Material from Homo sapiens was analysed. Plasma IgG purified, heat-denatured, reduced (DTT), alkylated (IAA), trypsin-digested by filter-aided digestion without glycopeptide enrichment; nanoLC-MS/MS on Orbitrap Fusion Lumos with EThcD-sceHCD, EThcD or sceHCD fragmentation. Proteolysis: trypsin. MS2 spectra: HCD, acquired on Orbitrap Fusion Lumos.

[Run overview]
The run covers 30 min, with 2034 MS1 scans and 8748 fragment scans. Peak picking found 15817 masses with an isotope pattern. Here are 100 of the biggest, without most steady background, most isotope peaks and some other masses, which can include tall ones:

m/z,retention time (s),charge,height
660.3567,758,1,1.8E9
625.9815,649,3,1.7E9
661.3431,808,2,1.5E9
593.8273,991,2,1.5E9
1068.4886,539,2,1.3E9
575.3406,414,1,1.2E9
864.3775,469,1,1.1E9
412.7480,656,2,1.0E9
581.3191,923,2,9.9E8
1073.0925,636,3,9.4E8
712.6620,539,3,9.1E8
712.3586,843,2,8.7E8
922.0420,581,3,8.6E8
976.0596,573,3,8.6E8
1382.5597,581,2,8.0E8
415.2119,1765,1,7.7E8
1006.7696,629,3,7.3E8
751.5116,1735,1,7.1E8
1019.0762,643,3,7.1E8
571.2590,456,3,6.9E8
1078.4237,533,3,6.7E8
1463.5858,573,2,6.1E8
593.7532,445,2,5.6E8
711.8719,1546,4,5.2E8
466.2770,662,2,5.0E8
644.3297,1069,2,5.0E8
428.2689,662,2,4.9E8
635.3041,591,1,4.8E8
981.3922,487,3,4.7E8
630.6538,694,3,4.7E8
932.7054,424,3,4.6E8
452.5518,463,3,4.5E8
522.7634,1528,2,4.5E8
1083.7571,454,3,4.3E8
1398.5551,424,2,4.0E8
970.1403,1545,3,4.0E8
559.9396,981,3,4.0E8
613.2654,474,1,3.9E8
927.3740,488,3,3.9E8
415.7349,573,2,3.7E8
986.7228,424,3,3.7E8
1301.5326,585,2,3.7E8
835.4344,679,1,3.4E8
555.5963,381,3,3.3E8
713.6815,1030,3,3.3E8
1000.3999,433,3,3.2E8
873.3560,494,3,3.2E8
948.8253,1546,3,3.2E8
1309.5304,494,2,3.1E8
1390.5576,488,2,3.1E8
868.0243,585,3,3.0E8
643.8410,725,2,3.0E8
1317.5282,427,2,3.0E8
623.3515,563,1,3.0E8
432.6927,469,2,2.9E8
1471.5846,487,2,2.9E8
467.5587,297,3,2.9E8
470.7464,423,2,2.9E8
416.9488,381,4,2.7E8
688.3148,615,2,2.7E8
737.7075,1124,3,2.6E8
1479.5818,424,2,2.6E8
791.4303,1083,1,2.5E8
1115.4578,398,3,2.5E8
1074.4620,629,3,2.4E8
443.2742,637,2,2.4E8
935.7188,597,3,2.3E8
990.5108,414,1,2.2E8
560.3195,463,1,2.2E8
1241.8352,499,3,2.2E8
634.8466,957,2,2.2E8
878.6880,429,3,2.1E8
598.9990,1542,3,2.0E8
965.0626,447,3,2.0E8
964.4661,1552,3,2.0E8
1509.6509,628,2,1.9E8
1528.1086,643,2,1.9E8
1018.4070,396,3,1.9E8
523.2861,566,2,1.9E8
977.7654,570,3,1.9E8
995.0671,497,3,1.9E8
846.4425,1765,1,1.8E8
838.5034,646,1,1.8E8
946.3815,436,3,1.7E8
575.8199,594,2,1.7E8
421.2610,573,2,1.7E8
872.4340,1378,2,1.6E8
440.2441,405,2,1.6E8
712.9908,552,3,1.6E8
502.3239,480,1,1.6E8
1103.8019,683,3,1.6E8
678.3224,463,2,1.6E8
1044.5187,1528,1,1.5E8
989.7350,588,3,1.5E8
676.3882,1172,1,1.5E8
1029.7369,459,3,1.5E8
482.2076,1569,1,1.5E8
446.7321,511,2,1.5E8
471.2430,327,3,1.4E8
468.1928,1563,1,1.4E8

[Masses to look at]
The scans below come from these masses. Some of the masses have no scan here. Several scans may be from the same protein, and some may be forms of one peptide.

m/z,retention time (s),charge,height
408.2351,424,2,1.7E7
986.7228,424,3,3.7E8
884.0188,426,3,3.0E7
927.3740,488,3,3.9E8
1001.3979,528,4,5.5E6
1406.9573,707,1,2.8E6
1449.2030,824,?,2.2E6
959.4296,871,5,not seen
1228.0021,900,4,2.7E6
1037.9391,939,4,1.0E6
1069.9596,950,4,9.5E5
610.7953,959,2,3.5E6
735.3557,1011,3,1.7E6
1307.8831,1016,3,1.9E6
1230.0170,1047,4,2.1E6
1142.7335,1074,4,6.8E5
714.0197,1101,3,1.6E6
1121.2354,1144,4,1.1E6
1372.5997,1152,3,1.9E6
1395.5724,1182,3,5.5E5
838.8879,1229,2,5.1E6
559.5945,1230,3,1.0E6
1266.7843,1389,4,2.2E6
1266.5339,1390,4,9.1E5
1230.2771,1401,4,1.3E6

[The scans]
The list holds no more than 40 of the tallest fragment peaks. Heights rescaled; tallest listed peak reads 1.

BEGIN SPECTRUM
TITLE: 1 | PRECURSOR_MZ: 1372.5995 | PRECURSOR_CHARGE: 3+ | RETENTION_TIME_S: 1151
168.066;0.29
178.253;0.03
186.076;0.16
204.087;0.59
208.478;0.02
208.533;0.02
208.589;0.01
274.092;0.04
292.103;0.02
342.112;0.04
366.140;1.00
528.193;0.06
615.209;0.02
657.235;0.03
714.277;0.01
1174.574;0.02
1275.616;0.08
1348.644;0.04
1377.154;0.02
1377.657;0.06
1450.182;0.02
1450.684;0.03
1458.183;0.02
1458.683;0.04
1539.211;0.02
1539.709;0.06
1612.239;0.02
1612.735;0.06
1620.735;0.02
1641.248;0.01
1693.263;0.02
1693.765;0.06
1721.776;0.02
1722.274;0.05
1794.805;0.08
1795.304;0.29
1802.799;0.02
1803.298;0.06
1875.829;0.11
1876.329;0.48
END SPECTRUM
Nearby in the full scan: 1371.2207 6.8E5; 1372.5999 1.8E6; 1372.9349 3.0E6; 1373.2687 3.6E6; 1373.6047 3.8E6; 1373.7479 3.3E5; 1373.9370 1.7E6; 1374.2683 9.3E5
Best hit: unknown

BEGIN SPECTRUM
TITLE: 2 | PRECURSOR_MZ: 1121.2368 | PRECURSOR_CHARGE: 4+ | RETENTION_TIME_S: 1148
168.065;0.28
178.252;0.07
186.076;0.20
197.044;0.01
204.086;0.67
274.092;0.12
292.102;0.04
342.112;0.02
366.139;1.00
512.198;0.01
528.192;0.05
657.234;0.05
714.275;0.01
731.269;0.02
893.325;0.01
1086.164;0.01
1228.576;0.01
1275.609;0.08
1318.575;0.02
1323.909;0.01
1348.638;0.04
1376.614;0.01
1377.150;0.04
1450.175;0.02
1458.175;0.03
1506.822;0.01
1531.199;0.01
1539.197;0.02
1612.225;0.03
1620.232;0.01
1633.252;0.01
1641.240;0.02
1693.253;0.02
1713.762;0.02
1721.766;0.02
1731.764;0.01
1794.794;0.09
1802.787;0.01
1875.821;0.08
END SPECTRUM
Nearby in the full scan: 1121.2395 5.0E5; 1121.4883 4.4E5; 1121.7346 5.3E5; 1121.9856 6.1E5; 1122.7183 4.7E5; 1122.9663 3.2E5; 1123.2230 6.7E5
Best hit: unknown

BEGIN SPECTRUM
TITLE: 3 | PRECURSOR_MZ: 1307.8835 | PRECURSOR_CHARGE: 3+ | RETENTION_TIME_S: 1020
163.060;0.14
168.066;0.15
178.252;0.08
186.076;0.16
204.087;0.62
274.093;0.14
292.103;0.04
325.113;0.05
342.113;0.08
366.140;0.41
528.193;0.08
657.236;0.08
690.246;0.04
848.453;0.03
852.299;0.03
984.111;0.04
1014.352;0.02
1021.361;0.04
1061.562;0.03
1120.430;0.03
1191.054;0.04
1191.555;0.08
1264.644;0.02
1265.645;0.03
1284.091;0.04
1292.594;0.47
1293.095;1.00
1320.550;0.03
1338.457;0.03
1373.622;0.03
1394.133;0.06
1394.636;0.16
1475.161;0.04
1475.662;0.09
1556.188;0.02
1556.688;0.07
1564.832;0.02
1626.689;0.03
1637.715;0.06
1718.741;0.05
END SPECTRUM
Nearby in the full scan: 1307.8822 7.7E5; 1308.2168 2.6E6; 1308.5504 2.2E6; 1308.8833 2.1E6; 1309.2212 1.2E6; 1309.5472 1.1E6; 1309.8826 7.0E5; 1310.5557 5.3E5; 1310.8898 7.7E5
Best hit: STGKPTLYNVSLVM(ox)SDTAGTC(cam)Y, glycosylated (about 1541 Da of glycan, composition uncertain) (probable)
Labelled peaks: 1293.10 Y1++ iso1 | 204.09 HexNAc | 1292.59 Y1++ | 366.14 HexHexNAc | 1394.64 Y2++ iso1 | 186.08 HexNAc-H2O | 168.07 HexNAc-2H2O | 1475.66 Y3++ iso1 | 342.11 y2 | 1191.56 Y0++ iso1 | 528.19 Hex2HexNAc | 1556.69 Y4++ iso1 | 1394.13 Y2++ | 1191.05 Y0++ | 1475.16 Y3++ | 1021.36 y9 | 1320.55 y12 | 1120.43 y10 | 1061.56 b10 | 848.45 b8 | 1556.19 Y4++

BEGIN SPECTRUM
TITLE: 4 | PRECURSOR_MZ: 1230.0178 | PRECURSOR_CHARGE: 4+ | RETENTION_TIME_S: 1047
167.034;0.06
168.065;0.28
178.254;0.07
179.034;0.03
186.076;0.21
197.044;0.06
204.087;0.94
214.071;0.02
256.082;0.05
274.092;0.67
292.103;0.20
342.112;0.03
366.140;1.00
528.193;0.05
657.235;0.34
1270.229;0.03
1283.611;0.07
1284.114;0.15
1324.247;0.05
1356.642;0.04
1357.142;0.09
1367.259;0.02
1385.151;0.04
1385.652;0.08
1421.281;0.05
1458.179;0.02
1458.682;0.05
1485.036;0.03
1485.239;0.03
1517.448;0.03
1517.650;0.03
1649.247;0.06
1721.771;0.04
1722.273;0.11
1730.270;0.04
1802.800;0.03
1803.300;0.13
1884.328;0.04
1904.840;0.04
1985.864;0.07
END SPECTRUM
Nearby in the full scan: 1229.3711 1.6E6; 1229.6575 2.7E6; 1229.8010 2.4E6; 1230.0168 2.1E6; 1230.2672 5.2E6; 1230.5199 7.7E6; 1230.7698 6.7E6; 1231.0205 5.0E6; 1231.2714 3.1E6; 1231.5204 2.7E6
Best hit: unassigned

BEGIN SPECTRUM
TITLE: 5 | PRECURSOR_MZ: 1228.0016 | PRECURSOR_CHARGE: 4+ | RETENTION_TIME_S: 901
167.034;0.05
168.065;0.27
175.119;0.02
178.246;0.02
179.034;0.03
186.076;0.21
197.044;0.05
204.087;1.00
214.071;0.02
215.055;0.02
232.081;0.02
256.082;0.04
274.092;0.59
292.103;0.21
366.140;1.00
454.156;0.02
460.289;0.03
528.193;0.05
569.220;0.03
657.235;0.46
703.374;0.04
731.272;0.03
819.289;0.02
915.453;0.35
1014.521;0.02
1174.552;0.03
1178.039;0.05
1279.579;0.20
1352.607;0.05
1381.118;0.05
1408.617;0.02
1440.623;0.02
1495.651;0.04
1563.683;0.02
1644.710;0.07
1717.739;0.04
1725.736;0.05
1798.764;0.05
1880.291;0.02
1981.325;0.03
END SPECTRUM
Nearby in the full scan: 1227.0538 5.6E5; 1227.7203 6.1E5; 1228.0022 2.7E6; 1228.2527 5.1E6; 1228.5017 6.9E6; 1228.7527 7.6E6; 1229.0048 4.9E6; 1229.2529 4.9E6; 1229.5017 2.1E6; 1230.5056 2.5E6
Best hit: GLTFQQN(HexNAc5Hex5Fuc1NeuAc2)ASSM(ox)C(cam)VPDQDTAIR (probable)
Labelled peaks: 204.09 HexNAc | 366.14 HexHexNAc | 274.09 NeuAc-H2O | 657.24 HexHexNAcNeuAc | 915.45 y8 | 168.07 HexNAc-2H2O | 292.10 NeuAc | 186.08 HexNAc-H2O | 1279.58 Y1++ | 528.19 Hex2HexNAc | 1381.12 Y2++ | 1352.61 Y1+Fuc++ | 1178.04 Y0++ | 703.37 y6 | 1495.65 y13 | 460.29 y4 | 1174.55 y10 | 1014.52 y9 | 1440.62 b13 | 1408.62 y12 | 175.12 y1

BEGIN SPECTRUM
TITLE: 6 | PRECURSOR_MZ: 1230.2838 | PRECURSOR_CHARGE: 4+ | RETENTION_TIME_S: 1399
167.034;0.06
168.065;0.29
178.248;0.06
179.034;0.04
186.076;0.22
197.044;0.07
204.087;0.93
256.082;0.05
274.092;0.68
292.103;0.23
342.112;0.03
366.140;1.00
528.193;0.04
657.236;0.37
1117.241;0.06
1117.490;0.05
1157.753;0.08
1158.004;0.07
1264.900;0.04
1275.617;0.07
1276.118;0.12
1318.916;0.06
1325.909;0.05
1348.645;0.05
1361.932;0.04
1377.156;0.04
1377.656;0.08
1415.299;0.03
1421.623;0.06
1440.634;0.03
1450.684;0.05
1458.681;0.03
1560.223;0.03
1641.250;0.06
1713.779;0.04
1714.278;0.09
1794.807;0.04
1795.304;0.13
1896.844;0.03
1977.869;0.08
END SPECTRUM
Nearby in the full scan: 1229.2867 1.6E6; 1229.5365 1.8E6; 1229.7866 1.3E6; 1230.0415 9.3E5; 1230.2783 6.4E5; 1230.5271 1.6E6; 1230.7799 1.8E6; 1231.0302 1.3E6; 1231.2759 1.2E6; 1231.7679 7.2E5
Best hit: unknown

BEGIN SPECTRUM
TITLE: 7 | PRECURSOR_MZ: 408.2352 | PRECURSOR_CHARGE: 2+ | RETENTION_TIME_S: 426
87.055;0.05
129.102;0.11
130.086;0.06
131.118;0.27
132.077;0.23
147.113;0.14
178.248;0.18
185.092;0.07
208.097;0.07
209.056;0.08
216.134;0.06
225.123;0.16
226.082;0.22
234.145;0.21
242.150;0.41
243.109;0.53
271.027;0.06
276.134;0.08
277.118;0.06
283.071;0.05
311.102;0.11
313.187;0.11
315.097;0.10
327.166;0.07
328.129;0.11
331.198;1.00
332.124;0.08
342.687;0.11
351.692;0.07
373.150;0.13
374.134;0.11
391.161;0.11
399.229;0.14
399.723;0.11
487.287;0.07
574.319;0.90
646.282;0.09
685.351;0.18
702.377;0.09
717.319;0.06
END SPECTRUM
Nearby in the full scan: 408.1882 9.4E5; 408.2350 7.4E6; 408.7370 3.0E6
Best hit: LQSGVPSK (confident)
Labelled peaks: 331.20 y3 | 574.32 y6 | 242.15 b2 | 234.15 y2 | 685.35 y7-NH3 | 225.12 b2-NH3 | 147.11 y1 | 399.23 prec-H2O++ | 313.19 y3-H2O | 342.69 y7-H2O++ | 399.72 prec-NH3++ | 129.10 y1-H2O | 702.38 y7 | 351.69 y7++ | 487.29 y5 | 185.09 PS internal | 216.13 y2-H2O | 130.09 y1-NH3

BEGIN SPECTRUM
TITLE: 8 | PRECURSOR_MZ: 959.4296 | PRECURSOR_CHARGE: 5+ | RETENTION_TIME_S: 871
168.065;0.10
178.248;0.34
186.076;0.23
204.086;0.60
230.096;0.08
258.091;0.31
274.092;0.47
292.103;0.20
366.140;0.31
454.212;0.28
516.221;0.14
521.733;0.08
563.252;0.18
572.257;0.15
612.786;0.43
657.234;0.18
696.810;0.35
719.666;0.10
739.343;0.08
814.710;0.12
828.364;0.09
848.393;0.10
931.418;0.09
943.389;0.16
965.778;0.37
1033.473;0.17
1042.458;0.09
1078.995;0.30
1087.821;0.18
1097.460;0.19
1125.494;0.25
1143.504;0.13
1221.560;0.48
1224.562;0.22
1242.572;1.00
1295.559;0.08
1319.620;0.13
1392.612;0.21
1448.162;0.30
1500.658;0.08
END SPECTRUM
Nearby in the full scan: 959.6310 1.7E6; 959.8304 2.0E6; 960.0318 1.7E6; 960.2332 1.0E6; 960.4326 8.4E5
Best hit: none found

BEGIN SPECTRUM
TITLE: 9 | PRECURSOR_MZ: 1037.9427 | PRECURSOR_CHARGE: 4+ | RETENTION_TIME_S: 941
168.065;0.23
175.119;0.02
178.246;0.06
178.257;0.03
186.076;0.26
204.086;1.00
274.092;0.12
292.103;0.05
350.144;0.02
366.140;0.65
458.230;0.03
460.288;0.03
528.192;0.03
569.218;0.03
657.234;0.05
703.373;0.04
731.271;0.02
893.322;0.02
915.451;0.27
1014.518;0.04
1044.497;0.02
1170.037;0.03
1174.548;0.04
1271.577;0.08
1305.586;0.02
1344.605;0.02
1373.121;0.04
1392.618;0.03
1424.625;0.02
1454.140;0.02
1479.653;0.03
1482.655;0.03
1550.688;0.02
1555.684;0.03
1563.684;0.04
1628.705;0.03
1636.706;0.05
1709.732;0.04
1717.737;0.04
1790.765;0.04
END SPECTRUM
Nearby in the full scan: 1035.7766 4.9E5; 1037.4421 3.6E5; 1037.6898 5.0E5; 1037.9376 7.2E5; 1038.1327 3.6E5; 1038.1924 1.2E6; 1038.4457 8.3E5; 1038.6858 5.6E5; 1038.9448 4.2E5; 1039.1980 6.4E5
Best hit: GLTFQQNASSMC(cam)VPDQDTAIR plus an N-glycan near 1810 Da; its composition is open (probable)
Labelled peaks: 204.09 HexNAc | 366.14 HexHexNAc | 915.45 y8 | 186.08 HexNAc-H2O | 168.07 HexNAc-2H2O | 1271.58 Y1++ | 1636.71 b15 | 1174.55 y10 | 1373.12 Y2++ | 1014.52 y9 | 703.37 y6 | 528.19 Hex2HexNAc | 458.23 y8++ | 1479.65 y13 | 460.29 y4 | 1170.04 Y0++ | 1392.62 y12 | 1305.59 y11 | 1424.63 b13 | 1344.61 Y1+Fuc++ | 1550.69 y14 | 1454.14 Y3++ | 175.12 y1

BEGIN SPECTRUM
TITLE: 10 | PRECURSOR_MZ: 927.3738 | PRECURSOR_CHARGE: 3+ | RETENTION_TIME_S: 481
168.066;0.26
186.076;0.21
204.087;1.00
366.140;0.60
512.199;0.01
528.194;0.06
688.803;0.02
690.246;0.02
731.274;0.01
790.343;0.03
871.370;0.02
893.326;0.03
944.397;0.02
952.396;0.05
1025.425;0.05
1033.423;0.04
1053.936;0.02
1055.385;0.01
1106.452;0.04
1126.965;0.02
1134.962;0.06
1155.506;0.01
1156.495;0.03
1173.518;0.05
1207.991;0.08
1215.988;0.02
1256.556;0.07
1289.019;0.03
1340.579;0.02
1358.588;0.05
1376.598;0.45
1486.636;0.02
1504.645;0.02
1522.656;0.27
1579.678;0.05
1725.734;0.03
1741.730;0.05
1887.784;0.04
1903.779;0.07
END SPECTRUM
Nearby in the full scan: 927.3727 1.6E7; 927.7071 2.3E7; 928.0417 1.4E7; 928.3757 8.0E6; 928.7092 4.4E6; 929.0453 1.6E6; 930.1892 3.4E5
Best hit: no confident match

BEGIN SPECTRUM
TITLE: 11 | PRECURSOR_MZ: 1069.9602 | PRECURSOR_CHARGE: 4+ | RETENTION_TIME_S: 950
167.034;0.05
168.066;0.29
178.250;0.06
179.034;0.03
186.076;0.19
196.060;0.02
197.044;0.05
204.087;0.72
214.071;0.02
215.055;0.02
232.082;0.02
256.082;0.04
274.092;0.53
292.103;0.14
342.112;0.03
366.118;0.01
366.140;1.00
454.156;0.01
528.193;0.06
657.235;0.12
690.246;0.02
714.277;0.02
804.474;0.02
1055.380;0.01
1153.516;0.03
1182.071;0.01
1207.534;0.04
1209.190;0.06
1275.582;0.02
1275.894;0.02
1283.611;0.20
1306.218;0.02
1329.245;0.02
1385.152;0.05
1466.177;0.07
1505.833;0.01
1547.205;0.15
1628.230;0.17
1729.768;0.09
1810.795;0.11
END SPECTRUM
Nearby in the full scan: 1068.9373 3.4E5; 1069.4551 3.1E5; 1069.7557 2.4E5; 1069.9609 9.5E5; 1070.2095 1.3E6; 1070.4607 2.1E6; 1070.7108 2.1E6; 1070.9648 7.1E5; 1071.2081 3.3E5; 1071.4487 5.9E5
Best hit: unassigned

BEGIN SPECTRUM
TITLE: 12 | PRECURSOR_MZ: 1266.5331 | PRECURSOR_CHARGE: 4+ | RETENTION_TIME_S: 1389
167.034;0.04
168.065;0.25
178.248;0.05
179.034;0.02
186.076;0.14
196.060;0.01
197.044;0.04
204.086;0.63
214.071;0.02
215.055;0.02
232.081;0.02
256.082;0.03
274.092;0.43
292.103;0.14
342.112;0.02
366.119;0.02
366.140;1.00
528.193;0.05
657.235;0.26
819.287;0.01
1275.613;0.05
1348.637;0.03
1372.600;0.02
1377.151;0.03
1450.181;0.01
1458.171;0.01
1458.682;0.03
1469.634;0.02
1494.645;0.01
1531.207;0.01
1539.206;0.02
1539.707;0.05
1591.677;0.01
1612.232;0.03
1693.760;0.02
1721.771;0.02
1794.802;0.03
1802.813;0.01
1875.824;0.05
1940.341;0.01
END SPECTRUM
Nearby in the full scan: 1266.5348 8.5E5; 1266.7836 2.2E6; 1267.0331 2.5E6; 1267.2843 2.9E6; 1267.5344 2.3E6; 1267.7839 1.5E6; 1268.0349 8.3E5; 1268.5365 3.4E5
Best hit: none found

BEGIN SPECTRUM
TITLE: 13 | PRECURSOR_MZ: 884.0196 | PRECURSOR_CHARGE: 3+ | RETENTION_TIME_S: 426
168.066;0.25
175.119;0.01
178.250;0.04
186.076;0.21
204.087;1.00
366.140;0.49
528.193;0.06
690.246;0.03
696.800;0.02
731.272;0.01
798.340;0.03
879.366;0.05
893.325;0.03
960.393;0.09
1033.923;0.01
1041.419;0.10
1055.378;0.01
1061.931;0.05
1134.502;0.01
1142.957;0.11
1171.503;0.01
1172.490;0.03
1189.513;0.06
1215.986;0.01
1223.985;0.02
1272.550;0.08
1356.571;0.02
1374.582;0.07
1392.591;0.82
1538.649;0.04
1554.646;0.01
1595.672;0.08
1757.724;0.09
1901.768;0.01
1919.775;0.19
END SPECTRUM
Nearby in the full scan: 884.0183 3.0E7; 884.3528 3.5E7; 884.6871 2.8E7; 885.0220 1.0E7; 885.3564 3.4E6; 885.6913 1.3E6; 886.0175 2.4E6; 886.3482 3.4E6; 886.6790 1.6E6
Best hit: no confident match

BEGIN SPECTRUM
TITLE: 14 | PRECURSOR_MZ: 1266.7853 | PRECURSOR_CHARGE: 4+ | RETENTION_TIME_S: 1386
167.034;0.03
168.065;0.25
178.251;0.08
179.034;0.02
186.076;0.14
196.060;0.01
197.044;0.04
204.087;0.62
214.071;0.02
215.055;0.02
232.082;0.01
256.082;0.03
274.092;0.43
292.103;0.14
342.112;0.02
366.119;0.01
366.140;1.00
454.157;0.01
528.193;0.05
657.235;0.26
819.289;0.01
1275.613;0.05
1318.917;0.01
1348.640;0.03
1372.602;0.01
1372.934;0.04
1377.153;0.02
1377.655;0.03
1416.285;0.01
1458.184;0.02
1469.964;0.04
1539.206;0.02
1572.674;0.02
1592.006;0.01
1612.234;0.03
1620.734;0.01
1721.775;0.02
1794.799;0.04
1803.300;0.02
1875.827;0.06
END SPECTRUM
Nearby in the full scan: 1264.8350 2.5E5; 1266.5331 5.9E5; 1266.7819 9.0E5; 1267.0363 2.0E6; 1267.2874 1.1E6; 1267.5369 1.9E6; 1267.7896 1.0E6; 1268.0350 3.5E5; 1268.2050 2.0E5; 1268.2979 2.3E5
Best hit: none found

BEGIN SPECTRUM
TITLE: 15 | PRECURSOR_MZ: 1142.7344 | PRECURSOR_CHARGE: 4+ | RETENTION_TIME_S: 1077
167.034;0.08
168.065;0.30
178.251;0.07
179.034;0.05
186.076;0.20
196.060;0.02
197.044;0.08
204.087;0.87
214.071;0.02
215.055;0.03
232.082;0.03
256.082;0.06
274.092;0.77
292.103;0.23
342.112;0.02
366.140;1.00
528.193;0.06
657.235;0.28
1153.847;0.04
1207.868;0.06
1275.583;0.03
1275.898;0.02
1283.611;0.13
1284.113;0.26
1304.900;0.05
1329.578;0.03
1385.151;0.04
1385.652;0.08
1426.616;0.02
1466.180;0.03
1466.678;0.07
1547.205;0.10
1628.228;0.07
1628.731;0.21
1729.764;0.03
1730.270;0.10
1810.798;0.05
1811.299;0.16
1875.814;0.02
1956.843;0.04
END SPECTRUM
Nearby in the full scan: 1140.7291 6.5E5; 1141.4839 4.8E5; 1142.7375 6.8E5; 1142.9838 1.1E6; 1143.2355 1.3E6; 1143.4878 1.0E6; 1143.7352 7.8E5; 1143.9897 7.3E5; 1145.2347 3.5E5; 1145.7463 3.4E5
Best hit: no peptide assigned

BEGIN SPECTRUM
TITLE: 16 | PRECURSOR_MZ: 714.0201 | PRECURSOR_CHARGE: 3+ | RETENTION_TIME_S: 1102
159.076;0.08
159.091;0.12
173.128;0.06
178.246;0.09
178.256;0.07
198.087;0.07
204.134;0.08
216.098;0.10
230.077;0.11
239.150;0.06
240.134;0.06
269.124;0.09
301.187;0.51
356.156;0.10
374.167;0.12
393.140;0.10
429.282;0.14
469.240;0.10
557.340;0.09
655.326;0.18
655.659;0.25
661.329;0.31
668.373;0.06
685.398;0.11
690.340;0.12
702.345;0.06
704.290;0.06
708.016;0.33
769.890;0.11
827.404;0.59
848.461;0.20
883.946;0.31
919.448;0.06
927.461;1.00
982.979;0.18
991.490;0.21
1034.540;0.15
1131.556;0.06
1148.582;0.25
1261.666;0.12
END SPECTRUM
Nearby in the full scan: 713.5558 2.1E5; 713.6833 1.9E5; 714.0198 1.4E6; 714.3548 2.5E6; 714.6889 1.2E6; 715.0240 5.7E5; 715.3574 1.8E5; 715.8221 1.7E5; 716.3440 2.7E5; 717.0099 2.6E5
Best hit: ASQDISNYLNWYQQKPGK (confident)
Labelled peaks: 927.46 y15++ | 301.19 y3 | 708.02 prec-H2O+++ | 661.33 y16+++ | 1148.58 y9 | 991.49 y16++ | 848.46 y7 | 982.98 y16-NH3++ | 1034.54 y8 | 429.28 y4 | 1261.67 y10 | 159.09 imm. W | 690.34 y17+++ | 685.40 y6 | 769.89 y12++ | 216.10 SQ internal | 269.12 b3-H2O | 557.34 y5 | 159.08 b2 | 204.13 y2 | 198.09 SQ-H2O internal | 1131.56 y9-NH3 | 668.37 y6-NH3

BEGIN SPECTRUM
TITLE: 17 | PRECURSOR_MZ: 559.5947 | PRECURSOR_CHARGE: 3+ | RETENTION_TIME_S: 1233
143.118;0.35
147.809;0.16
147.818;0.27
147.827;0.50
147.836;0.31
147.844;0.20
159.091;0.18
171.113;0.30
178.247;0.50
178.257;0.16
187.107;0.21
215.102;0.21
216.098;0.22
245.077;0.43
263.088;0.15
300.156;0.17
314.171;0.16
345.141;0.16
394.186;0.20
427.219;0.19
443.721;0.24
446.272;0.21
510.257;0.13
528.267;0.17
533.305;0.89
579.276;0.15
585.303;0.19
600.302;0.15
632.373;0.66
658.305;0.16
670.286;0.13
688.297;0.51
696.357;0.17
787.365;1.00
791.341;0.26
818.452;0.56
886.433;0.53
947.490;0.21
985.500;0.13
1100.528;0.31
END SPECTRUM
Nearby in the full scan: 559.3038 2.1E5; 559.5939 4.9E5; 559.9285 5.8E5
Best hit: TPEVTC(cam)VVVDVSQED (confident)
Labelled peaks: 787.37 b7 | 886.43 b8 | 688.30 b6 | 245.08 y2-H2O | 1100.53 b10 | 171.11 a2 | 791.34 y7 | 427.22 b4 | 300.16 a3 | 528.27 b5 | 345.14 SQE internal | 314.17 VVD internal | 263.09 y2 | 670.29 b6-H2O | 985.50 b9 | 510.26 b5-H2O

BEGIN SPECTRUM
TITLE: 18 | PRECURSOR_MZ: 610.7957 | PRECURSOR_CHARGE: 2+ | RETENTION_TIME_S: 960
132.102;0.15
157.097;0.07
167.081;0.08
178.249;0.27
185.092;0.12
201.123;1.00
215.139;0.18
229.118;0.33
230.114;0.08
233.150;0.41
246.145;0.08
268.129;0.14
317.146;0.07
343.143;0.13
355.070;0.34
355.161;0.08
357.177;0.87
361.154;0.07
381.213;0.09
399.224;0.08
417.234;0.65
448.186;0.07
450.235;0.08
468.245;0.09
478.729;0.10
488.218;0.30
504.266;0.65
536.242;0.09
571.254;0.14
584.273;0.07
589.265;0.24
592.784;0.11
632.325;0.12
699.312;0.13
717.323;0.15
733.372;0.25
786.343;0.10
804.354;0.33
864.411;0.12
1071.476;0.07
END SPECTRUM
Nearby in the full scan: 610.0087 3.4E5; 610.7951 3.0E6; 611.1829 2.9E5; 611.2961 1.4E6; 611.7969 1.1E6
Best hit: DIQMTQSPSTL (confident)
Labelled peaks: 201.12 a2 | 357.18 b3 | 417.23 y4 | 504.27 y5 | 233.15 y2 | 804.35 b7 | 229.12 b2 | 488.22 b4 | 733.37 y7 | 589.27 b5 | 215.14 y2-H2O | 717.32 b6 | 132.10 y1 | 571.25 b5-H2O | 699.31 b6-H2O | 343.14 QMT-H2O internal | 864.41 y8 | 632.33 y6 | 185.09 SP internal | 786.34 b7-H2O | 399.22 y4-H2O | 167.08 SP-H2O internal | 230.11 TQ internal | 361.15 QMT internal | 448.19 MTQS internal | 1071.48 b10-H2O | 317.15 TQS internal | 157.10 SP-CO internal

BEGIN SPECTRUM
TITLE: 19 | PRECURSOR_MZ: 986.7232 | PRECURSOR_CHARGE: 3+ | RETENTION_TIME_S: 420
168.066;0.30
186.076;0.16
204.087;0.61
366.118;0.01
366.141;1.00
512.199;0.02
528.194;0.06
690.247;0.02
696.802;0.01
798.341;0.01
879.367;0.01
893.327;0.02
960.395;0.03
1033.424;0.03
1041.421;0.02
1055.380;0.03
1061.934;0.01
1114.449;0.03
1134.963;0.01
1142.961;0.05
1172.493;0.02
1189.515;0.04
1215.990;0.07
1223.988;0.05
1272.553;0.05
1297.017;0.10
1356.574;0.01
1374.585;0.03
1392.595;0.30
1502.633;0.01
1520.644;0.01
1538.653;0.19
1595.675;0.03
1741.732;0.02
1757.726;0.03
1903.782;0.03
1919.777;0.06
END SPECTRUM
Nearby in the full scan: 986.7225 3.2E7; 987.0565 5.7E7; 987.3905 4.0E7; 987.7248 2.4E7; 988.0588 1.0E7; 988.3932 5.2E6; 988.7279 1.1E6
Best hit: unknown

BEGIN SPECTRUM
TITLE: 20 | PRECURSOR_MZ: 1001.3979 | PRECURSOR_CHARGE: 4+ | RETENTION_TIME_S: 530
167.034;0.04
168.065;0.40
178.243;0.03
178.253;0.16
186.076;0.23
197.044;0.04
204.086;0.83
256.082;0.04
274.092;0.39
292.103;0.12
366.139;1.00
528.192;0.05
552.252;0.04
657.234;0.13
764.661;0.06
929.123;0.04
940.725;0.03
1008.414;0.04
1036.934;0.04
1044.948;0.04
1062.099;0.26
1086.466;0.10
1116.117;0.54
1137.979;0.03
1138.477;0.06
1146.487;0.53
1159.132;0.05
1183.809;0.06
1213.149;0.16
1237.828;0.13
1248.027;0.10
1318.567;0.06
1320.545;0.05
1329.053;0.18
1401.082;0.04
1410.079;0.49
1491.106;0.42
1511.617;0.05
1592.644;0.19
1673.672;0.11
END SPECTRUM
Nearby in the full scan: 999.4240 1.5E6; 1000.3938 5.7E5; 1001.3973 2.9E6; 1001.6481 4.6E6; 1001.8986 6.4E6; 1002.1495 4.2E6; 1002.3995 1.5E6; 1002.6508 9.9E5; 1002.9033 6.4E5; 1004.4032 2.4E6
Best hit: not identified

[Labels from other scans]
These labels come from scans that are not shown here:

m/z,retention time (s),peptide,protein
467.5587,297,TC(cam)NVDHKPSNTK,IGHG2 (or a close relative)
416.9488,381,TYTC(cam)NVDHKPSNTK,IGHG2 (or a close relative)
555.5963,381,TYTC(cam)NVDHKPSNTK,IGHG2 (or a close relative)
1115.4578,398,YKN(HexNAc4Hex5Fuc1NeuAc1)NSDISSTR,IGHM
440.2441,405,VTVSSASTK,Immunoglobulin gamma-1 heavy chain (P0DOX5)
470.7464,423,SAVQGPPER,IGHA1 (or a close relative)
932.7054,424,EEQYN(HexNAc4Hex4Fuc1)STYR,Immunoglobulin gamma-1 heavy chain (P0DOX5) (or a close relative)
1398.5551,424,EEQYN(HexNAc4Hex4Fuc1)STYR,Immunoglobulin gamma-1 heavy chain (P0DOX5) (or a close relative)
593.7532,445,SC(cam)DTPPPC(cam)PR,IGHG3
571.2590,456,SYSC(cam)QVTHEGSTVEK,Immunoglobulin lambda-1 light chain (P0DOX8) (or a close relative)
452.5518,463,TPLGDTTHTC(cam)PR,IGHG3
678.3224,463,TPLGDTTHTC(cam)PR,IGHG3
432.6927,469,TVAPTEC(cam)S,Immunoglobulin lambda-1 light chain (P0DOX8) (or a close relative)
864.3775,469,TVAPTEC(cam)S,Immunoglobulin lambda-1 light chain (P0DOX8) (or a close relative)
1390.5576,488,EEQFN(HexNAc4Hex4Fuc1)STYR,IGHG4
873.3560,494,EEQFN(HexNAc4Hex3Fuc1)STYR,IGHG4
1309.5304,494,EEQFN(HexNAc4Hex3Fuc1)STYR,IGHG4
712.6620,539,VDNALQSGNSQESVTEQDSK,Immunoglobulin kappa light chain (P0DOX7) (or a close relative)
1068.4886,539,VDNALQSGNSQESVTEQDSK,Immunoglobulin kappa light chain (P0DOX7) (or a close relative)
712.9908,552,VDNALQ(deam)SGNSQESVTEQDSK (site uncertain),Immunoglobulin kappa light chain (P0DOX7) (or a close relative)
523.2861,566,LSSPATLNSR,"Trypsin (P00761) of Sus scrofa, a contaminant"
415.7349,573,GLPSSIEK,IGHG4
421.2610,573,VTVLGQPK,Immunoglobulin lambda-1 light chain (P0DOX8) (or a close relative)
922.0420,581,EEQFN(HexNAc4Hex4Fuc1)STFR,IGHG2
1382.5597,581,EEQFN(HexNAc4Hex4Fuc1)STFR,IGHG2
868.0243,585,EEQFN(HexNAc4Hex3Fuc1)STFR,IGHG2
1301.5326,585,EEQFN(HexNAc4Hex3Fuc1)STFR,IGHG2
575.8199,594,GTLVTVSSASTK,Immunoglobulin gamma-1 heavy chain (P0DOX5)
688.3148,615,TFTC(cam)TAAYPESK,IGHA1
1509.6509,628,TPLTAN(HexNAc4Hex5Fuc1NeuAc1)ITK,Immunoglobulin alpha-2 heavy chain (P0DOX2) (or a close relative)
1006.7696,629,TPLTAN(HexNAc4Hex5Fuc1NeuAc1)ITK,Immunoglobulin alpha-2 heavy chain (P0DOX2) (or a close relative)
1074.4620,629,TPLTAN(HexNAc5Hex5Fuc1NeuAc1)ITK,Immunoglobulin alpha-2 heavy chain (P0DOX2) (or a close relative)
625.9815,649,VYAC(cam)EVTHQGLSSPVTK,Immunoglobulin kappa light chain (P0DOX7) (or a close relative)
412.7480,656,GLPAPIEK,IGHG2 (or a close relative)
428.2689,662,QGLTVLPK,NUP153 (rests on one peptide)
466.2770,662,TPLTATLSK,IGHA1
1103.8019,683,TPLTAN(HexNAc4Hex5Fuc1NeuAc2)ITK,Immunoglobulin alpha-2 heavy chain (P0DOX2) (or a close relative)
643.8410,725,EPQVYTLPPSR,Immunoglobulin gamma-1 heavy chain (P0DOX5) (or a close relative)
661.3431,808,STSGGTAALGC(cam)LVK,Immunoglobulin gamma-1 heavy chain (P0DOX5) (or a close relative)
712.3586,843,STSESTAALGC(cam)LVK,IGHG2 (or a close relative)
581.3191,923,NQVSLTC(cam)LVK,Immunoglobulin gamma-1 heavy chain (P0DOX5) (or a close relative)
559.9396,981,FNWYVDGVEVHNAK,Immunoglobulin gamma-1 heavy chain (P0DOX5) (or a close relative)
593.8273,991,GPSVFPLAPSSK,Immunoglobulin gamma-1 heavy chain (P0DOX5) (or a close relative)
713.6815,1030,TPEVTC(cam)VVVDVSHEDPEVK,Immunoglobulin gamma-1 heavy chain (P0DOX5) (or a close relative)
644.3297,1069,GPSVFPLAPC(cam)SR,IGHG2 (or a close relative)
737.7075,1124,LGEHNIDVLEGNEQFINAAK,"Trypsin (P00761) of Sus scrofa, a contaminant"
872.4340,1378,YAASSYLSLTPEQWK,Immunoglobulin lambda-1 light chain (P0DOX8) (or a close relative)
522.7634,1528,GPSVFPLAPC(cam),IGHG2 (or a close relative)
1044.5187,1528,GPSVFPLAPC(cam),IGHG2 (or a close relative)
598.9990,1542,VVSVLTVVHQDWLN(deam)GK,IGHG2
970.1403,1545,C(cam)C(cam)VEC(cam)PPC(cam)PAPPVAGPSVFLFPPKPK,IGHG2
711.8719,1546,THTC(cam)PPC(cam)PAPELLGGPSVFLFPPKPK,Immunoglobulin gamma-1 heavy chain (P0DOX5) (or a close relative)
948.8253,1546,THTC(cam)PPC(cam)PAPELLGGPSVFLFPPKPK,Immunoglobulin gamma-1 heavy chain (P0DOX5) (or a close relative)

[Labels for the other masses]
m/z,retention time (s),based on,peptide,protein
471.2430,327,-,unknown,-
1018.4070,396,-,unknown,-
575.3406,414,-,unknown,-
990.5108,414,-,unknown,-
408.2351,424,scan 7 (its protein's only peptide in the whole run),LQSGVPSK,IGKV1-16 (rests on one peptide)
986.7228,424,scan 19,unknown,-
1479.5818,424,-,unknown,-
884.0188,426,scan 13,unknown,-
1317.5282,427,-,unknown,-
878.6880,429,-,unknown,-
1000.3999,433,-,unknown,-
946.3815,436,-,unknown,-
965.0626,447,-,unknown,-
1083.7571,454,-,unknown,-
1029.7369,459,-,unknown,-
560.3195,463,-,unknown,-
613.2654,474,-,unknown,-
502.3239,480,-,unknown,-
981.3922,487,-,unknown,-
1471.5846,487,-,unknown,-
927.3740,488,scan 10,unknown,-
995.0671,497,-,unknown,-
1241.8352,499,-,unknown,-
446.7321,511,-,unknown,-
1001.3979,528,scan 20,unknown,-
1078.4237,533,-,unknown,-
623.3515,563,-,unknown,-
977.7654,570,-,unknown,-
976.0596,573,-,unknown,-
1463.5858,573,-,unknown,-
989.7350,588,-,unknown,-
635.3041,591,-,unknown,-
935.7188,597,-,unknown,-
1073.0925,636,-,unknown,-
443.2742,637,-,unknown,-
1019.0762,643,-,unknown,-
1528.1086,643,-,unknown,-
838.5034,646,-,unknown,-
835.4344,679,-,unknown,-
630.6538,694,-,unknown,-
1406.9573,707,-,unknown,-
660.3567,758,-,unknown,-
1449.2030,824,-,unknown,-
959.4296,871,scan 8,unknown,-
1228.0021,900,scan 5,GLTFQQN(HexNAc5Hex5Fuc1NeuAc2)ASSM(ox)C(cam)VPDQDTAIR,IGHM (or a close relative)
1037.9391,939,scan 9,GLTFQQNASSMC(cam)VPDQDTAIR carrying about 1810 Da of N-glycan of unsettled composition,IGHM (or a close relative)
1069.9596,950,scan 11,unknown,-
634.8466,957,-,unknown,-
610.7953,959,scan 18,DIQMTQSPSTL,Immunoglobulin kappa light chain (P0DOX7) (or a close relative)
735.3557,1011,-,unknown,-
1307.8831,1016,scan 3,STGKPTLYNVSLVM(ox)SDTAGTC(cam)Y plus an N-glycan near 1541 Da; its composition is open,Immunoglobulin mu heavy chain (P0DOX6)
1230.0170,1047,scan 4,unknown,-
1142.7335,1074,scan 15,unknown,-
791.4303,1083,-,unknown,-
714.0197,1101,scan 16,ASQDISNYLNWYQQKPGK,IGKV1-33
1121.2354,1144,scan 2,unknown,-
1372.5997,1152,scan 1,unknown,-
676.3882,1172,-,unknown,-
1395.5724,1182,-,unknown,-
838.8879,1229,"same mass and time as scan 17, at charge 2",TPEVTC(cam)VVVDVSQED,IGHG4
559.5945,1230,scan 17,TPEVTC(cam)VVVDVSQED,IGHG4
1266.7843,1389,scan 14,unknown,-
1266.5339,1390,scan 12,unknown,-
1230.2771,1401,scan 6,unknown,-
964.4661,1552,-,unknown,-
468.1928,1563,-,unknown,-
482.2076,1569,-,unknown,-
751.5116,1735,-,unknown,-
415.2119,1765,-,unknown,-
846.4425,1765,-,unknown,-